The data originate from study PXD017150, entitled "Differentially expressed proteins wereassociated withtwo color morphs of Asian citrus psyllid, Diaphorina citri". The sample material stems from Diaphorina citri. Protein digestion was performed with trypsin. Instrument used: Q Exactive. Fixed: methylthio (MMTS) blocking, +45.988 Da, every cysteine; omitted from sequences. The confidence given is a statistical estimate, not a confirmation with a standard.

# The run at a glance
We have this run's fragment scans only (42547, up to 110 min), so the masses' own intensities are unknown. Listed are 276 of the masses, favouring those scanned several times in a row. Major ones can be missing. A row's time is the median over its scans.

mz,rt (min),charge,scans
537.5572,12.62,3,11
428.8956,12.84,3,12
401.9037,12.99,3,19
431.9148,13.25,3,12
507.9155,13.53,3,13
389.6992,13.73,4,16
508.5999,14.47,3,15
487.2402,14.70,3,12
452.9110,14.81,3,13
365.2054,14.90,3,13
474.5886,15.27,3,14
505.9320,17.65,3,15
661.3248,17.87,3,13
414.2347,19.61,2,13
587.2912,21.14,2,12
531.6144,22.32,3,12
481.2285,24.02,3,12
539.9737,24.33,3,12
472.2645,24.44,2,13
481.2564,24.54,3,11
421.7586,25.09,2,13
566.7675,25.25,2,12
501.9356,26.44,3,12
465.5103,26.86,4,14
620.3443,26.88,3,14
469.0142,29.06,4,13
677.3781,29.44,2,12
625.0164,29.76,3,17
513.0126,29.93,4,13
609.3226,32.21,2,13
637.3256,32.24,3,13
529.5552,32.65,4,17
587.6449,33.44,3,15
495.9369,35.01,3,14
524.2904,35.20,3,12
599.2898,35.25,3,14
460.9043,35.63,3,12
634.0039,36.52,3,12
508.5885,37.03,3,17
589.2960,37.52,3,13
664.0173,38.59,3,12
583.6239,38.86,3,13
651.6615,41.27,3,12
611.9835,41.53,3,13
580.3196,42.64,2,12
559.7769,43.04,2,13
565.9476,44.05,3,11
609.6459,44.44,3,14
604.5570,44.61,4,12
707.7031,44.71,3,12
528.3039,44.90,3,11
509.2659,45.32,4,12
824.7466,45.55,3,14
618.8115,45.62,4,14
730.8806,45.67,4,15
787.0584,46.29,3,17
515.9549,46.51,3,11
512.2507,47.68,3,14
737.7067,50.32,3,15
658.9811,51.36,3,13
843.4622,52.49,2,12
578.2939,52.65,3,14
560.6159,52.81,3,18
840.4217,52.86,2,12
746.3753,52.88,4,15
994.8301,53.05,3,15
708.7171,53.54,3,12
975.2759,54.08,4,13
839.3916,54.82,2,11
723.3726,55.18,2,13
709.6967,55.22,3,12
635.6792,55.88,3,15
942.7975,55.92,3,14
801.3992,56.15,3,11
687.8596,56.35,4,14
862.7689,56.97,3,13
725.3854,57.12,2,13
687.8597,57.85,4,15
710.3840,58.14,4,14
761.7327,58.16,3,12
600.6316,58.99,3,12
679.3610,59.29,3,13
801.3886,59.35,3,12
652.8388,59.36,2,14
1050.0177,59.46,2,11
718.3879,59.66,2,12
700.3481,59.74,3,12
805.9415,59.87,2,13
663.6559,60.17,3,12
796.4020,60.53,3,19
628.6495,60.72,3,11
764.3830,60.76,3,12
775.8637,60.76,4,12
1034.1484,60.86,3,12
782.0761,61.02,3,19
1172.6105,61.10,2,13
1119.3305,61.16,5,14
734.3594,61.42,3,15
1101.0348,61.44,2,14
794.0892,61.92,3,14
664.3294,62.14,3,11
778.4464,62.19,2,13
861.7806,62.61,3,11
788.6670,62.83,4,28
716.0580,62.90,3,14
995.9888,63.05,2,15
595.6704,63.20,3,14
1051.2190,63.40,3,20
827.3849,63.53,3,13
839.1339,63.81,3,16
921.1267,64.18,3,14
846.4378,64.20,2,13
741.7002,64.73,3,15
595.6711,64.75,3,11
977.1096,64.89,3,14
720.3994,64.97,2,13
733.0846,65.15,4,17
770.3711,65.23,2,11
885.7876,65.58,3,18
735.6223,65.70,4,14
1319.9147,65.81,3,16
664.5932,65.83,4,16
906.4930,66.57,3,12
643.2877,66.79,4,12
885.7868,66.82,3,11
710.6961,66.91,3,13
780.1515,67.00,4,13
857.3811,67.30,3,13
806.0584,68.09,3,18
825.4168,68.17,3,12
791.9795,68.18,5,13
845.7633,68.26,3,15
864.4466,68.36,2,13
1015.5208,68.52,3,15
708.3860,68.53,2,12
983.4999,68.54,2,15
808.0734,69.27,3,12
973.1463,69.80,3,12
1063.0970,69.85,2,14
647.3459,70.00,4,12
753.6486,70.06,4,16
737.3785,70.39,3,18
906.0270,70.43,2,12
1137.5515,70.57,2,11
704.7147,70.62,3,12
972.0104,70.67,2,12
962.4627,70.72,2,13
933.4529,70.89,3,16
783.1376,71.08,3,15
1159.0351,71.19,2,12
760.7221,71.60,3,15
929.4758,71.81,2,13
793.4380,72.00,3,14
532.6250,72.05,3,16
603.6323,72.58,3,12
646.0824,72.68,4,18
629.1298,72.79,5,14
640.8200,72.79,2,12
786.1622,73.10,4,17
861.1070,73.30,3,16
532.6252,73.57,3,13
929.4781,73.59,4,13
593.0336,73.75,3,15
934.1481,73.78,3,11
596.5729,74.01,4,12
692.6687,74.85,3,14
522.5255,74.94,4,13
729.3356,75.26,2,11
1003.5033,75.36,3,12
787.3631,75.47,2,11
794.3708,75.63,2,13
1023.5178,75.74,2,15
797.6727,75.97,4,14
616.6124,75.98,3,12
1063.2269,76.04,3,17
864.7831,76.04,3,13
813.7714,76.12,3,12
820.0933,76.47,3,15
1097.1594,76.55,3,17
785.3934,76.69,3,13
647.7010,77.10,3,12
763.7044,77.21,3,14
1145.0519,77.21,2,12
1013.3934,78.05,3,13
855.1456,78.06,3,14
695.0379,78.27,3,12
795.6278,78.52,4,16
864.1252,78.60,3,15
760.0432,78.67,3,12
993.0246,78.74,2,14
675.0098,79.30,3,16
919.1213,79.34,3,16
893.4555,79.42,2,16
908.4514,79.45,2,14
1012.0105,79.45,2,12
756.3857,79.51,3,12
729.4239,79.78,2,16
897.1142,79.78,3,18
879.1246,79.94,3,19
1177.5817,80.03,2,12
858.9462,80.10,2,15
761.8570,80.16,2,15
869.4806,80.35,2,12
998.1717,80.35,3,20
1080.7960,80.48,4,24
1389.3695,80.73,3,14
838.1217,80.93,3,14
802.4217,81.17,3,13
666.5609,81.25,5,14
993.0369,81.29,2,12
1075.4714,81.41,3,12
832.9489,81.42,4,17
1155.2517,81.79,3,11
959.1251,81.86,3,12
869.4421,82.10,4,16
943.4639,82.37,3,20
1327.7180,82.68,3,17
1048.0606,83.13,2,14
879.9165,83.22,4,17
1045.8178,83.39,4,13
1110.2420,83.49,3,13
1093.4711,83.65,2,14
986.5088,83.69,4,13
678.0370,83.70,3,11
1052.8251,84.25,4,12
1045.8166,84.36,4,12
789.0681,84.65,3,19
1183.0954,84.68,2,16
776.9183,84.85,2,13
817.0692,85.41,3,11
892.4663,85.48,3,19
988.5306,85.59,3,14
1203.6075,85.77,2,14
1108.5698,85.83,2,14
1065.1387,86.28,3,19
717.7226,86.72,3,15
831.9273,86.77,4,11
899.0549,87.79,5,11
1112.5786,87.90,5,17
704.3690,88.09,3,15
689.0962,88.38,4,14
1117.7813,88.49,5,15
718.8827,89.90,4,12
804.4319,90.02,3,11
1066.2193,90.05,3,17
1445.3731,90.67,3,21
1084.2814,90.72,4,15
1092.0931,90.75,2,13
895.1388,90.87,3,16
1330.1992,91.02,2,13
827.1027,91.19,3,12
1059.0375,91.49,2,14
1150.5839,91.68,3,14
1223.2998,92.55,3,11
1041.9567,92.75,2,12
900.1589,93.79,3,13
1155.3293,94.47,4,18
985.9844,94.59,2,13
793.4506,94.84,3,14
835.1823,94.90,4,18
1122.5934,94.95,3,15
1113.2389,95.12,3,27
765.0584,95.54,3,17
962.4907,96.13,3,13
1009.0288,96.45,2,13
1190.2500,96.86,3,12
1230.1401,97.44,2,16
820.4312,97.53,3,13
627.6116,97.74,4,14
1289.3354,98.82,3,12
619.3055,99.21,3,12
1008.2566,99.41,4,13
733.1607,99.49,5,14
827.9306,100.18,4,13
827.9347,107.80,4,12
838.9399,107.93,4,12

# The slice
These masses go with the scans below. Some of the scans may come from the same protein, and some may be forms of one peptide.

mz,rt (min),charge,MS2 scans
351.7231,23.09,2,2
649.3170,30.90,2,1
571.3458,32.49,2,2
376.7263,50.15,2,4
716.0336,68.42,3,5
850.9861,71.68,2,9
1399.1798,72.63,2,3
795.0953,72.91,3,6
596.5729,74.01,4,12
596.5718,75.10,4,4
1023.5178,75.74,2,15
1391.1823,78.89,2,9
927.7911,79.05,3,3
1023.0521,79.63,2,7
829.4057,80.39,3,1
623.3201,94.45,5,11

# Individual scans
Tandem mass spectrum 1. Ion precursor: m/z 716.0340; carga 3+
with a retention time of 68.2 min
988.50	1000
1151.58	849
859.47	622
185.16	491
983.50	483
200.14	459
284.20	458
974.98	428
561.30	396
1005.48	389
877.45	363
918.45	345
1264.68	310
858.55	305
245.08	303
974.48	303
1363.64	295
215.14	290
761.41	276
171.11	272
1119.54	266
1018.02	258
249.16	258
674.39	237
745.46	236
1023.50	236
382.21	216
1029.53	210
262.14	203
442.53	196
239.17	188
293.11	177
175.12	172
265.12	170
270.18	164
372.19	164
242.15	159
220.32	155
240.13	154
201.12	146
Rank 1: no peptide assigned

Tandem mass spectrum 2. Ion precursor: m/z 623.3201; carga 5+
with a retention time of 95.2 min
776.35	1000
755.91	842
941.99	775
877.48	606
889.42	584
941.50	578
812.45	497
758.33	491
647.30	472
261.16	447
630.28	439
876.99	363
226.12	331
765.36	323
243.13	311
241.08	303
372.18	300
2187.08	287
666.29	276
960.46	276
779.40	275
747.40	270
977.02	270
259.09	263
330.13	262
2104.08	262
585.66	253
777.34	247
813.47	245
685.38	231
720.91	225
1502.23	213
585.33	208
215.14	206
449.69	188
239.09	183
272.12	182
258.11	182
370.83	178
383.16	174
Rank 1: no confident match

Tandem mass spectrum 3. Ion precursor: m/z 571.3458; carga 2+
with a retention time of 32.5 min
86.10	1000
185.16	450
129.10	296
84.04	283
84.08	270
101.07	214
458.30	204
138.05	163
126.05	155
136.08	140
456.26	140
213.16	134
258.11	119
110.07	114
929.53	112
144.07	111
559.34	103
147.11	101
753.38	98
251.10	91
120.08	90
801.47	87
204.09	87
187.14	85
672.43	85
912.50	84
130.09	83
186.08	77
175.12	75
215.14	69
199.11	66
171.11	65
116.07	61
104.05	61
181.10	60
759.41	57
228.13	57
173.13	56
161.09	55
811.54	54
Rank 1: IVQEITPTLK (confident, 99%)
Fragment annotation:
| m/z | ion |
|---|---|
| 84.04 | imm. E-H2O |
| 84.08 | imm. K-NH3 |
| 86.10 | imm. L/I |
| 101.07 | imm. Q |
| 129.10 | y1-H2O+ |
| 130.09 | y1-NH3+ |
| 147.11 | y1+ |
| 171.11 | int. TP-CO |
| 181.10 | int. TP-H2O |
| 185.16 | a2+ |
| 187.14 | int. IT-CO |
| 199.11 | int. TP |
| 213.16 | b2+ |
| 215.14 | int. IT |
| 228.13 | int. VQ |
| 258.11 | int. QE |
| 456.26 | y8-H2O++ |
| 458.30 | y4+ |
| 559.34 | y5+ |
| 672.43 | y6+ |
| 801.47 | y7+ |
| 912.50 | y8-NH3+ |
| 929.53 | y8+ |

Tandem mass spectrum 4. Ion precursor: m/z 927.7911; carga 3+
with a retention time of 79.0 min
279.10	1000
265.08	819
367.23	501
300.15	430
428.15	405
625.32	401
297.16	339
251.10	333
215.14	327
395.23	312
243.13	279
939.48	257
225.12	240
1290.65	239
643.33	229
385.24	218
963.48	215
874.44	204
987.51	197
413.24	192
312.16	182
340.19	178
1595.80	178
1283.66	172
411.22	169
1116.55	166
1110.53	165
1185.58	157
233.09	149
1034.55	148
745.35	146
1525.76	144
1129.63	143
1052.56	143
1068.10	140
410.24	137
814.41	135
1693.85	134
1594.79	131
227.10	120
Rank 1: ELGIETPAQLGYDKPELALESVYDM (fairly confident, 90%)
Fragment annotation:
| m/z | ion |
|---|---|
| 215.14 | a2+ |
| 225.12 | b2-H2O+ |
| 227.10 | int. PE |
| 243.13 | b2+ |
| 251.10 | int. YD-CO |
| 265.08 | y2+ |
| 279.10 | int. YD |
| 297.16 | int. PAQ |
| 300.15 | b3+ |
| 340.19 | int. PEL |
| 385.24 | a4+ |
| 395.23 | b4-H2O+ |
| 410.24 | int. PAQL |
| 411.22 | int. PELA |
| 413.24 | b4+ |
| 428.15 | y3+ |
| 625.32 | b6-H2O+ |
| 643.33 | b6+ |
| 939.48 | b9+ |
| 1034.55 | b10-H2O+ |
| 1052.56 | b10+ |
| 1595.80 | b15-NH3+ |

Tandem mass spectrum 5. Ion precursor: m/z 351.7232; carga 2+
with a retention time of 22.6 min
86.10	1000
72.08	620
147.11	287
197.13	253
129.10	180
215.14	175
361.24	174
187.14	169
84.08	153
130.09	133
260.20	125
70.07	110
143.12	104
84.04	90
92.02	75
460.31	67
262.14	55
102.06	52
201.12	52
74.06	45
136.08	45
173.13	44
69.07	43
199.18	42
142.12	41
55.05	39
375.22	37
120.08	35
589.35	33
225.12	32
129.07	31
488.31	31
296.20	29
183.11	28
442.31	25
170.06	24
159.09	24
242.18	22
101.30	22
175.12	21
Rank 1: unknown

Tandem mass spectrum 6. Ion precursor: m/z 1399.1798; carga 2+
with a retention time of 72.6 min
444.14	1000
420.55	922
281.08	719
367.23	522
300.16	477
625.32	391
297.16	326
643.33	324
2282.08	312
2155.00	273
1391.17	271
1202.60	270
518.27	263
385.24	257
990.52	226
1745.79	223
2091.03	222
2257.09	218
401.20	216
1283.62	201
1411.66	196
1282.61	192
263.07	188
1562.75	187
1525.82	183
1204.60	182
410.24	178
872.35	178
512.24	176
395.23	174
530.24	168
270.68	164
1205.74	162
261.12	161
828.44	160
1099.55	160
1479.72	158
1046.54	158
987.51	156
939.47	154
Relative to scan 4, this peptide measures about 15.99 Da heavier. Shared peaks include scan 4's b3+, b6+ and b9+. Moved by the same mass: that scan's y2+ to 281.08, y3+ to 444.14.
Rank 1: ELGIETPAQLGYDKPELALESVYDM[Oxidation] (fairly confident, 90%)
Fragment annotation:
| m/z | ion |
|---|---|
| 263.07 | y2-H2O+ |
| 281.08 | y2+ |
| 297.16 | int. PAQ |
| 300.16 | b3+ |
| 395.23 | b4-H2O+ |
| 401.20 | int. GIET |
| 410.24 | int. PAQL |
| 444.14 | y3+ |
| 625.32 | b6-H2O+ |
| 643.33 | b6+ |
| 872.35 | y7+ |
| 939.47 | b9+ |
| 1282.61 | y11+ |
| 1283.62 | y11+ iso1 |
| 1745.79 | y15+ |
| 2091.03 | y19-CH4SO+ |
| 2155.00 | y19+ |

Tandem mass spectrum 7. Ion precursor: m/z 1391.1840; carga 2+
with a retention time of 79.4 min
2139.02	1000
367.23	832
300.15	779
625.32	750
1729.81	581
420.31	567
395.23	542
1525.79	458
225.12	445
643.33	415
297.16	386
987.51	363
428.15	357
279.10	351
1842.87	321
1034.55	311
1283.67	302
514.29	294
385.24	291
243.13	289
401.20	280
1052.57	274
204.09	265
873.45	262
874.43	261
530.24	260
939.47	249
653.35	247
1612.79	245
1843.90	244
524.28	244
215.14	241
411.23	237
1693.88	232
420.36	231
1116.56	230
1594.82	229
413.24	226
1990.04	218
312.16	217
The same neutral mass as scan 4, in a different charge state and at about the same time. Shared peaks include scan 4's b2+, b3+, b4+, b6+, b9+, b10+ and y3+.
Rank 1: ELGIETPAQLGYDKPELALESVYDM (fairly confident, 90%)
Fragment annotation:
| m/z | ion |
|---|---|
| 215.14 | a2+ |
| 225.12 | b2-H2O+ |
| 243.13 | b2+ |
| 279.10 | int. YD |
| 297.16 | int. PAQ |
| 300.15 | b3+ |
| 385.24 | a4+ |
| 395.23 | b4-H2O+ |
| 401.20 | int. GIET |
| 411.23 | int. PELA |
| 413.24 | b4+ |
| 428.15 | y3+ |
| 524.28 | b5-H2O+ |
| 625.32 | b6-H2O+ |
| 643.33 | b6+ |
| 653.35 | int. PELALE |
| 939.47 | b9+ |
| 1034.55 | b10-H2O+ |
| 1052.57 | b10+ |
| 1594.82 | b15-H2O+ |
| 1612.79 | b15+ |
| 1729.81 | y15+ |
| 1842.87 | y16+ |
| 2139.02 | y19+ |

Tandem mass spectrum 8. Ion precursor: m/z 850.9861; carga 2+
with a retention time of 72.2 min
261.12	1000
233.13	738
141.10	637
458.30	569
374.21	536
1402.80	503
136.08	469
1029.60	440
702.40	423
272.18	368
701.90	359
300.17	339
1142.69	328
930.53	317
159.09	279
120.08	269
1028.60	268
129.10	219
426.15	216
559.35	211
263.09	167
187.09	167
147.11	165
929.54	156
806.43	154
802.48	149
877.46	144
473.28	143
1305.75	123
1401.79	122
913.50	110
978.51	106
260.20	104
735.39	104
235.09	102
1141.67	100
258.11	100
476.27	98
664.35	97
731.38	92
Relative to scan 3, the neutral mass is about 559.28 Da heavier. Shared peaks include that scan's y1+, y4+, y5+ and y8+.
Rank 1: IWPYIVQEITPTLK (confident, 99%)
Fragment annotation:
| m/z | ion |
|---|---|
| 129.10 | y1-H2O+ |
| 136.08 | imm. Y |
| 147.11 | y1+ |
| 159.09 | imm. W |
| 260.20 | y2+ |
| 272.18 | a2+ |
| 300.17 | b2+ |
| 374.21 | int. PYI |
| 458.30 | y4+ |
| 473.28 | int. PYIV |
| 559.35 | y5+ |
| 929.54 | y8+ |
| 1028.60 | y9+ |
| 1141.67 | y10+ |
| 1401.79 | y12+ |

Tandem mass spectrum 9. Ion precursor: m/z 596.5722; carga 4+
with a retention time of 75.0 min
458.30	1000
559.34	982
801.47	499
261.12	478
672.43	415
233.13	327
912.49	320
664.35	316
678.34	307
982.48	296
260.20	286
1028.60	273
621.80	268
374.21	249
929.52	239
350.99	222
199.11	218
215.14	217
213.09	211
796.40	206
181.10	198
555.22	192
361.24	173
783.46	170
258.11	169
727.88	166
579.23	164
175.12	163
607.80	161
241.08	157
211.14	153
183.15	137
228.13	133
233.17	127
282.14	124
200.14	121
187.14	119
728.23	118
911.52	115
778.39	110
Compared with scan 8, this peptide measures about 682.30 Da heavier. Shared peaks include scan 8's y2+, y4+, y5+, y8+ and y9+. Moved by the same mass: scan 8's b2+ to 982.48 (b9+ here).
Rank 1: TGGSHDKIWPYIVQEITPTLK (confident, 99%)
Fragment annotation:
| m/z | ion |
|---|---|
| 181.10 | int. TP-H2O |
| 187.14 | int. IT-CO |
| 199.11 | int. TP |
| 200.14 | int. VQ-CO |
| 215.14 | int. IT |
| 228.13 | int. VQ |
| 233.13 | int. PY-CO |
| 258.11 | int. QE |
| 260.20 | y2+ |
| 261.12 | int. PY |
| 361.24 | y3+ |
| 374.21 | int. PYI |
| 458.30 | y4+ |
| 555.22 | b6+ |
| 559.34 | y5+ |
| 621.80 | b11++ |
| 672.43 | y6+ |
| 678.34 | b12++ |
| 727.88 | b13++ |
| 778.39 | b8-H2O+ |
| 783.46 | y7-H2O+ |
| 796.40 | b8+ |
| 801.47 | y7+ |
| 911.52 | y8-H2O+ |
| 929.52 | y8+ |
| 982.48 | b9+ |
| 1028.60 | y9+ |

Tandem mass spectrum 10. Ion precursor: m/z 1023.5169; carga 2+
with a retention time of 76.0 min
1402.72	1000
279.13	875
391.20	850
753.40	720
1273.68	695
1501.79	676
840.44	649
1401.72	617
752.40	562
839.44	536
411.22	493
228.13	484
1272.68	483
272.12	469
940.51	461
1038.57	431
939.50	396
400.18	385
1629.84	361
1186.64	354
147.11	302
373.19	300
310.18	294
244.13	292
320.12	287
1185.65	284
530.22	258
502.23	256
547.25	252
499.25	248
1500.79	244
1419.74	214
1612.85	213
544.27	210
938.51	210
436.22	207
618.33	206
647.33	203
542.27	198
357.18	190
Rank 1: none found

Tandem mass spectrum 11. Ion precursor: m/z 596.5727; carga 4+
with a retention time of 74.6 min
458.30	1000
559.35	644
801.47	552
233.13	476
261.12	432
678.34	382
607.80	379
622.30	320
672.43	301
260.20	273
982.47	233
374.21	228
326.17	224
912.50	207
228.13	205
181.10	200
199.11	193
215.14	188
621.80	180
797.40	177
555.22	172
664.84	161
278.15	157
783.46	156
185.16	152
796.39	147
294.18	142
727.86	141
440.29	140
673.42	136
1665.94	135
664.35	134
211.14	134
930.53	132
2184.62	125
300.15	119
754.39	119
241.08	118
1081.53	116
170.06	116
Same precursor as scan 9 and at about the same time. The peaks in common include scan 9's b11++, b12++, b13++, y2+, y4+, y5+, y6+ and y7+.
Rank 1: TGGSHDKIWPYIVQEITPTLK (confident, 99%)
Fragment annotation:
| m/z | ion |
|---|---|
| 181.10 | int. TP-H2O |
| 199.11 | int. TP |
| 215.14 | int. IT |
| 228.13 | int. VQ |
| 233.13 | int. PY-CO |
| 260.20 | y2+ |
| 261.12 | int. PY |
| 300.15 | int. TPT |
| 374.21 | int. PYI |
| 440.29 | y4-H2O+ |
| 458.30 | y4+ |
| 555.22 | b6+ |
| 559.35 | y5+ |
| 621.80 | b11++ |
| 672.43 | y6+ |
| 678.34 | b12++ |
| 727.86 | b13++ |
| 783.46 | y7-H2O+ |
| 796.39 | b8+ |
| 801.47 | y7+ |
| 912.50 | y8-NH3+ |
| 982.47 | b9+ |

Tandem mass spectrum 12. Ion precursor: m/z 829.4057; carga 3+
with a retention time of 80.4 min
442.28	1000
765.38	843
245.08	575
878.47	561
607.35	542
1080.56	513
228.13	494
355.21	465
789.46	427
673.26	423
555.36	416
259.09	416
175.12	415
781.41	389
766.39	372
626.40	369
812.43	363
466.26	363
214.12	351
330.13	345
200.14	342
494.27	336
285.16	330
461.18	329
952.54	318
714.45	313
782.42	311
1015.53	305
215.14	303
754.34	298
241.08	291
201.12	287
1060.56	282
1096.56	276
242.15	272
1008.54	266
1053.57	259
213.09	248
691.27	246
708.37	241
Rank 1: LPPDALPGDLAGQDCVLGLEFSGR (fairly confident, 90%)
Fragment annotation:
| m/z | ion |
|---|---|
| 175.12 | y1+ |
| 242.15 | int. LAG |
| 466.26 | a5+ |
| 494.27 | b5+ |
| 607.35 | b6+ |
| 708.37 | y6+ |
| 765.38 | y7+ |
| 878.47 | y8+ |
| 1060.56 | b11+ |

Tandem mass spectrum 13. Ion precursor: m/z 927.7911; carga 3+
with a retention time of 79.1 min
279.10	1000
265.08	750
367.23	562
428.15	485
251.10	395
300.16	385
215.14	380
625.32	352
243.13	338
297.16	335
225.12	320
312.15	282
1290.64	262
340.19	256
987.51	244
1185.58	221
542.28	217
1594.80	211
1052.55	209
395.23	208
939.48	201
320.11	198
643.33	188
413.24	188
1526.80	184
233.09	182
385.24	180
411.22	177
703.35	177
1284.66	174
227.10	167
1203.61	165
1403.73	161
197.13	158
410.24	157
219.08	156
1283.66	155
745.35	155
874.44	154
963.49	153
The same precursor as scan 4 and at about the same time. Shared peaks include that scan's b2+, b3+, b4+, b6+, b9+, b10+, y2+ and y3+.
Rank 1: ELGIETPAQLGYDKPELALESVYDM (fairly confident, 90%)
Fragment annotation:
| m/z | ion |
|---|---|
| 215.14 | a2+ |
| 225.12 | b2-H2O+ |
| 227.10 | int. PE |
| 243.13 | b2+ |
| 251.10 | int. YD-CO |
| 265.08 | y2+ |
| 279.10 | int. YD |
| 297.16 | int. PAQ |
| 300.16 | b3+ |
| 340.19 | int. PEL |
| 385.24 | a4+ |
| 395.23 | b4-H2O+ |
| 410.24 | int. PAQL |
| 411.22 | int. PELA |
| 413.24 | b4+ |
| 428.15 | y3+ |
| 542.28 | b5+ |
| 625.32 | b6-H2O+ |
| 643.33 | b6+ |
| 939.48 | b9+ |
| 963.49 | b18++ |
| 1052.55 | b10+ |

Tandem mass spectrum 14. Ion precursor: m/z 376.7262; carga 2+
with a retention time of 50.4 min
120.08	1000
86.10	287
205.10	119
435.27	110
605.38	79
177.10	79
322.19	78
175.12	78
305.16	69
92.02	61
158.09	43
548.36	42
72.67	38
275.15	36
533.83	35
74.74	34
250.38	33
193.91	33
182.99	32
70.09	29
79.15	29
Rank 1: unassigned

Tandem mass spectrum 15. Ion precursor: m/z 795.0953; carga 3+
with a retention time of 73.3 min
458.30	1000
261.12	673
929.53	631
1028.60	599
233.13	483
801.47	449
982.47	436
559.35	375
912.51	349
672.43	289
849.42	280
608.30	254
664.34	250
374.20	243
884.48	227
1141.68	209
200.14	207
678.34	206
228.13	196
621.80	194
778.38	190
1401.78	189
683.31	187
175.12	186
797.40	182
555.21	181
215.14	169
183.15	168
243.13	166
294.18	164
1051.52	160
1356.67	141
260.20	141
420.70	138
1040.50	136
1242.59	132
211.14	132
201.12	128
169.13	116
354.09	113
The same neutral mass as scan 11, in a different charge state. The peaks in common include that scan's b9+, b11++, b12++, y2+, y4+, y5+, y6+ and y7+.
Rank 1: TGGSHDKIWPYIVQEITPTLK (confident, 99%)
Fragment annotation:
| m/z | ion |
|---|---|
| 200.14 | int. VQ-CO |
| 215.14 | int. IT |
| 228.13 | int. VQ |
| 233.13 | int. PY-CO |
| 243.13 | int. EI |
| 260.20 | y2+ |
| 261.12 | int. PY |
| 374.20 | int. PYI |
| 458.30 | y4+ |
| 555.21 | b6+ |
| 559.35 | y5+ |
| 621.80 | b11++ |
| 672.43 | y6+ |
| 678.34 | b12++ |
| 683.31 | b7+ |
| 778.38 | b8-H2O+ |
| 801.47 | y7+ |
| 912.51 | y8-NH3+ |
| 929.53 | y8+ |
| 982.47 | b9+ |
| 1028.60 | y9+ |
| 1141.68 | y10+ |
| 1242.59 | b11+ |

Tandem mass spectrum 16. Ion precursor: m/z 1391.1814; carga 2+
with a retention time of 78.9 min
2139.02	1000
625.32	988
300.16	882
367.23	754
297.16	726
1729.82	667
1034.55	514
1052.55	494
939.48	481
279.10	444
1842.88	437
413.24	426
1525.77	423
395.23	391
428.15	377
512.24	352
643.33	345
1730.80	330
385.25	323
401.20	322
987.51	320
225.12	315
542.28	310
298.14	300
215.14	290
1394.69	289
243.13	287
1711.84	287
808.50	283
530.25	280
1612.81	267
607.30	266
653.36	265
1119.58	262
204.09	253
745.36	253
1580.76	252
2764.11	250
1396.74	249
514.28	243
The same neutral mass as scan 4, at another charge and at about the same time. Shared peaks include scan 4's b2+, b3+, b4+, b6+, b9+, b10+ and y3+.
Rank 1: ELGIETPAQLGYDKPELALESVYDM (fairly confident, 90%)
Fragment annotation:
| m/z | ion |
|---|---|
| 215.14 | a2+ |
| 225.12 | b2-H2O+ |
| 243.13 | b2+ |
| 279.10 | int. YD |
| 297.16 | int. PAQ |
| 300.16 | b3+ |
| 385.25 | a4+ |
| 395.23 | b4-H2O+ |
| 401.20 | int. GIET |
| 413.24 | b4+ |
| 428.15 | y3+ |
| 514.28 | a5+ |
| 542.28 | b5+ |
| 625.32 | b6-H2O+ |
| 643.33 | b6+ |
| 939.48 | b9+ |
| 1034.55 | b10-H2O+ |
| 1052.55 | b10+ |
| 1119.58 | b21-NH3++ |
| 1394.69 | y12+ |
| 1612.81 | b15+ |
| 1729.82 | y15+ |
| 1842.88 | y16+ |
| 2139.02 | y19+ |

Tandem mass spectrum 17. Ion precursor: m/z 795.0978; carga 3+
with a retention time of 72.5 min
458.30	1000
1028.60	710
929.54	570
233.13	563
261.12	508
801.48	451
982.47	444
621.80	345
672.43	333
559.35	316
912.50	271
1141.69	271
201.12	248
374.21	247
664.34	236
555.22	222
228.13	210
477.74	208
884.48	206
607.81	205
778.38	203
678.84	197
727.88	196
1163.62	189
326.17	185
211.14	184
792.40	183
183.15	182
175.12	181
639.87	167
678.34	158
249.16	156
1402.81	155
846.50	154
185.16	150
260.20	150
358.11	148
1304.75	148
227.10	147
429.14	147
Same precursor as scan 15. Recurring here: that scan's y2+, y4+, y5+, y6+, y7+, y8+, y9+ and y10+.
Rank 1: TGGSHDKIWPYIVQEITPTLK (confident, 99%)
Fragment annotation:
| m/z | ion |
|---|---|
| 228.13 | int. VQ |
| 233.13 | int. PY-CO |
| 260.20 | y2+ |
| 261.12 | int. PY |
| 374.21 | int. PYI |
| 458.30 | y4+ |
| 555.22 | b6+ |
| 559.35 | y5+ |
| 621.80 | b11++ |
| 672.43 | y6+ |
| 678.34 | b12++ |
| 678.84 | b12++ iso1 |
| 727.88 | b13++ |
| 778.38 | b8-H2O+ |
| 801.48 | y7+ |
| 912.50 | y8-NH3+ |
| 929.54 | y8+ |
| 982.47 | b9+ |
| 1028.60 | y9+ |
| 1141.69 | y10+ |
| 1304.75 | y11+ |

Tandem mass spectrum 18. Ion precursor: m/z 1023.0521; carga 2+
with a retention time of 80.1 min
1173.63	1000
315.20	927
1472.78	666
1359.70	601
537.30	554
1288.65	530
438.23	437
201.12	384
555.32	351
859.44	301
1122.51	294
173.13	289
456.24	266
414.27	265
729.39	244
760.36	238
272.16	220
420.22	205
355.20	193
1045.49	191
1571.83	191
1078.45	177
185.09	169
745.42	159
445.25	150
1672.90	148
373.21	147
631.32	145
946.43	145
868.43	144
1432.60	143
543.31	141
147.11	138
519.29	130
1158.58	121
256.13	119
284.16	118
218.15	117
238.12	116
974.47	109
Rank 1: SLATTVLADPSFLWEVPAK (confident, 99%)
Fragment annotation:
| m/z | ion |
|---|---|
| 147.11 | y1+ |
| 173.13 | a2+ |
| 185.09 | int. PS |
| 201.12 | b2+ |
| 218.15 | y2+ |
| 272.16 | b3+ |
| 315.20 | y3+ |
| 355.20 | b4-H2O+ |
| 373.21 | b4+ |
| 414.27 | y4+ |
| 445.25 | int. PSFL |
| 456.24 | b5-H2O+ |
| 543.31 | y5+ |
| 555.32 | b6-H2O+ |
| 729.39 | y6+ |
| 760.36 | int. PSFLWE |
| 1173.63 | y10+ |
| 1288.65 | y11+ |
| 1359.70 | y12+ |
| 1472.78 | y13+ |
| 1571.83 | y14+ |
| 1672.90 | y15+ |

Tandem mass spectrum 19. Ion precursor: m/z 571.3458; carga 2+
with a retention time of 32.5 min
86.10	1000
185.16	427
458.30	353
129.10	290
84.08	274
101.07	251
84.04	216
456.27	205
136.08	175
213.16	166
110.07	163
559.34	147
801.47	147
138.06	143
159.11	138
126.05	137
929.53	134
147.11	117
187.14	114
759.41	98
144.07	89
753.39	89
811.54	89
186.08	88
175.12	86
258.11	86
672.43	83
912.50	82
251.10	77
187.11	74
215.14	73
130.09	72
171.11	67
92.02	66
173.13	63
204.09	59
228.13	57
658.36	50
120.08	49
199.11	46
Same precursor as scan 3 and at about the same time. Recurring here: scan 3's b2+, y1+, y4+, y5+, y6+, y7+ and y8+.
Rank 1: IVQEITPTLK (confident, 99%)
Fragment annotation:
| m/z | ion |
|---|---|
| 84.04 | imm. E-H2O |
| 84.08 | imm. K-NH3 |
| 86.10 | imm. L/I |
| 101.07 | imm. Q |
| 129.10 | y1-H2O+ |
| 130.09 | y1-NH3+ |
| 147.11 | y1+ |
| 171.11 | int. TP-CO |
| 185.16 | a2+ |
| 187.14 | int. IT-CO |
| 199.11 | int. TP |
| 213.16 | b2+ |
| 215.14 | int. IT |
| 228.13 | int. VQ |
| 258.11 | int. QE |
| 456.27 | y8-H2O++ |
| 458.30 | y4+ |
| 559.34 | y5+ |
| 672.43 | y6+ |
| 801.47 | y7+ |
| 912.50 | y8-NH3+ |
| 929.53 | y8+ |

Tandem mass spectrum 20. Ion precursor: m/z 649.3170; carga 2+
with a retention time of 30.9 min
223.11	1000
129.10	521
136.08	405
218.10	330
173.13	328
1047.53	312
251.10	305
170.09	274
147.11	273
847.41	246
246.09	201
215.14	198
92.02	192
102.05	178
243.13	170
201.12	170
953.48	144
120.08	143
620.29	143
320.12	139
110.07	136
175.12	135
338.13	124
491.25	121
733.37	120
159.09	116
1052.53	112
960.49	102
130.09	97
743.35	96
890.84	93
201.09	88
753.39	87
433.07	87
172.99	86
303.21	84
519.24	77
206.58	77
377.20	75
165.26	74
Rank 1: SYSLNIENTEK (confident, 99%)
Fragment annotation:
| m/z | ion |
|---|---|
| 102.05 | imm. E |
| 129.10 | y1-H2O+ |
| 130.09 | y1-NH3+ |
| 136.08 | imm. Y |
| 147.11 | y1+ |
| 173.13 | int. SL-CO |
| 201.12 | int. SL |
| 215.14 | int. IE-CO |
| 223.11 | a2+ |
| 243.13 | int. IE |
| 251.10 | b2+ |
| 320.12 | b3-H2O+ |
| 338.13 | b3+ |
| 377.20 | y3+ |
| 491.25 | y4+ |
| 620.29 | y5+ |
| 733.37 | y6+ |
| 847.41 | y7+ |
| 960.49 | y8+ |
| 1047.53 | y9+ |

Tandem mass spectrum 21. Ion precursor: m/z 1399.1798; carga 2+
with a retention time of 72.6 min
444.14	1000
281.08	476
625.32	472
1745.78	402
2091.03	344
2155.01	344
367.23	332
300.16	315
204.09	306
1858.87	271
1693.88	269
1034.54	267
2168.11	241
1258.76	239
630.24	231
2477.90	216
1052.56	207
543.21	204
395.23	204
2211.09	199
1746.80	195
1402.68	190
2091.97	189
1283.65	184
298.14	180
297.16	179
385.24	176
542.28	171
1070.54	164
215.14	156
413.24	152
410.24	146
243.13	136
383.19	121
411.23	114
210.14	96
The same precursor as scan 6 and at about the same time. Recurring here: that scan's b3+, y2+, y3+, y15+ and y19+.
Rank 1: ELGIETPAQLGYDKPELALESVYDM[Oxidation] (fairly confident, 90%)
Fragment annotation:
| m/z | ion |
|---|---|
| 215.14 | a2+ |
| 243.13 | b2+ |
| 281.08 | y2+ |
| 297.16 | int. PAQ |
| 300.16 | b3+ |
| 385.24 | a4+ |
| 395.23 | b4-H2O+ |
| 410.24 | int. PAQL |
| 413.24 | b4+ |
| 444.14 | y3+ |
| 542.28 | b5+ |
| 543.21 | y4+ |
| 625.32 | b6-H2O+ |
| 630.24 | y5+ |
| 1034.54 | b10-H2O+ |
| 1052.56 | b10+ |
| 1745.78 | y15+ |
| 1858.87 | y16+ |
| 2091.03 | y19-CH4SO+ |
| 2155.01 | y19+ |
| 2168.11 | b20+ |

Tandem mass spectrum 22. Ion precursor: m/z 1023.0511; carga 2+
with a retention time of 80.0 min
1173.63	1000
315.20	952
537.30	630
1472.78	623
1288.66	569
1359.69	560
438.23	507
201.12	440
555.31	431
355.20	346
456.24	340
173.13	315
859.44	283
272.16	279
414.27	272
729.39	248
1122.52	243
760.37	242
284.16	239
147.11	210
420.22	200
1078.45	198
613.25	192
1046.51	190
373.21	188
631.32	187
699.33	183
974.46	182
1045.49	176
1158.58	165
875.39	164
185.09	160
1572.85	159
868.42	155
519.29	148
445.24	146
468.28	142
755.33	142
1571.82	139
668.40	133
Same precursor as scan 18 and at about the same time. Shared peaks include scan 18's y1+, y3+, y4+, y6+, y10+, y11+, y12+ and y13+.
Rank 1: SLATTVLADPSFLWEVPAK (confident, 99%)
Fragment annotation:
| m/z | ion |
|---|---|
| 147.11 | y1+ |
| 173.13 | a2+ |
| 185.09 | int. PS |
| 201.12 | b2+ |
| 272.16 | b3+ |
| 315.20 | y3+ |
| 355.20 | b4-H2O+ |
| 373.21 | b4+ |
| 414.27 | y4+ |
| 445.24 | int. PSFL |
| 456.24 | b5-H2O+ |
| 555.31 | b6-H2O+ |
| 668.40 | b7-H2O+ |
| 729.39 | y6+ |
| 760.37 | int. PSFLWE |
| 1173.63 | y10+ |
| 1288.66 | y11+ |
| 1359.69 | y12+ |
| 1472.78 | y13+ |

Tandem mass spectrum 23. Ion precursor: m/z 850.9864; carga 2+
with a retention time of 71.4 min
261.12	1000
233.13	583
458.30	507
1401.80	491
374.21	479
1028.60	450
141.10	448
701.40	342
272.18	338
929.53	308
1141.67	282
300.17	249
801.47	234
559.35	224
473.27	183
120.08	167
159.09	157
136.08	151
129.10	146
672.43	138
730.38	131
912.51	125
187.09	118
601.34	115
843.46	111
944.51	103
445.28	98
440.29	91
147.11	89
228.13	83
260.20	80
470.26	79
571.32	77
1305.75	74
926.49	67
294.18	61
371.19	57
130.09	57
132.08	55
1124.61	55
The same precursor as scan 8. The peaks in common include scan 8's y1+, y2+, y4+, y5+, y8+, y9+, y10+ and y12+.
Rank 1: IWPYIVQEITPTLK (confident, 99%)
Fragment annotation:
| m/z | ion |
|---|---|
| 129.10 | y1-H2O+ |
| 130.09 | y1-NH3+ |
| 136.08 | imm. Y |
| 147.11 | y1+ |
| 159.09 | imm. W |
| 228.13 | int. VQ |
| 233.13 | int. PY-CO |
| 260.20 | y2+ |
| 261.12 | int. PY |
| 272.18 | a2+ |
| 300.17 | b2+ |
| 371.19 | int. QEI |
| 374.21 | int. PYI |
| 440.29 | y4-H2O+ |
| 458.30 | y4+ |
| 470.26 | int. IVQE |
| 473.27 | int. PYIV |
| 559.35 | y5+ |
| 601.34 | int. PYIVQ |
| 672.43 | y6+ |
| 701.40 | y12++ |
| 730.38 | int. PYIVQE |
| 801.47 | y7+ |
| 912.51 | y8-NH3+ |
| 929.53 | y8+ |
| 1028.60 | y9+ |
| 1124.61 | b9-H2O+ |
| 1141.67 | y10+ |
| 1401.80 | y12+ |

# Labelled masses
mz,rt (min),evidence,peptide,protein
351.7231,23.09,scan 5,unknown,-
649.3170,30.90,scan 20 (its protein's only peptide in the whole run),SYSLNIENTEK,Uncharacterized protein LOC103515118 isoform X1 (A0A1S3DBC4) (rests on one peptide)
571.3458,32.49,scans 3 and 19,IVQEITPTLK,"Cytochrome c oxidase subunit 5A, mitochondrial (A0A1S4ECN5)"
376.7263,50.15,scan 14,unknown,-
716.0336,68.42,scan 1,unknown,-
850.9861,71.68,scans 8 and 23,IWPYIVQEITPTLK,"Cytochrome c oxidase subunit 5A, mitochondrial (A0A1S4ECN5)"
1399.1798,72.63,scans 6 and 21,ELGIETPAQLGYDKPELALESVYDM[Oxidation],"Cytochrome c oxidase subunit 5A, mitochondrial (A0A1S4ECN5)"
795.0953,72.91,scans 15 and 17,TGGSHDKIWPYIVQEITPTLK,"Cytochrome c oxidase subunit 5A, mitochondrial (A0A1S4ECN5)"
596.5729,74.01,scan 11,TGGSHDKIWPYIVQEITPTLK,"Cytochrome c oxidase subunit 5A, mitochondrial (A0A1S4ECN5)"
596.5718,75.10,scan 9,TGGSHDKIWPYIVQEITPTLK,"Cytochrome c oxidase subunit 5A, mitochondrial (A0A1S4ECN5)"
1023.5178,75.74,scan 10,unknown,-
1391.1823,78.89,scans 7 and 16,ELGIETPAQLGYDKPELALESVYDM,"Cytochrome c oxidase subunit 5A, mitochondrial (A0A1S4ECN5)"
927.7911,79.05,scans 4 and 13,ELGIETPAQLGYDKPELALESVYDM,"Cytochrome c oxidase subunit 5A, mitochondrial (A0A1S4ECN5)"
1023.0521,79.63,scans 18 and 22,SLATTVLADPSFLWEVPAK,Fatty acid synthase-like (A0A3Q0J9G2)
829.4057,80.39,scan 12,LPPDALPGDLAGQDCVLGLEFSGR,Fatty acid synthase-like (A0A3Q0J9G2)
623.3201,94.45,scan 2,unknown,-

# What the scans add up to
- Scans 3, 4, 6, 7, 8, 9, 11, 13, 15, 16, 17, 19, 21 and 23: 4 peptides of Cytochrome c oxidase subunit 5A, mitochondrial (LOC103510081, A0A1S4ECN5). These scans cover residues 111-156 of its 156 residues.
- Scans 12, 18 and 22: 2 peptides of Fatty acid synthase-like (LOC103517026, A0A3Q0J9G2). These scans cover residues 7-30 and 45-63 of its 145 residues.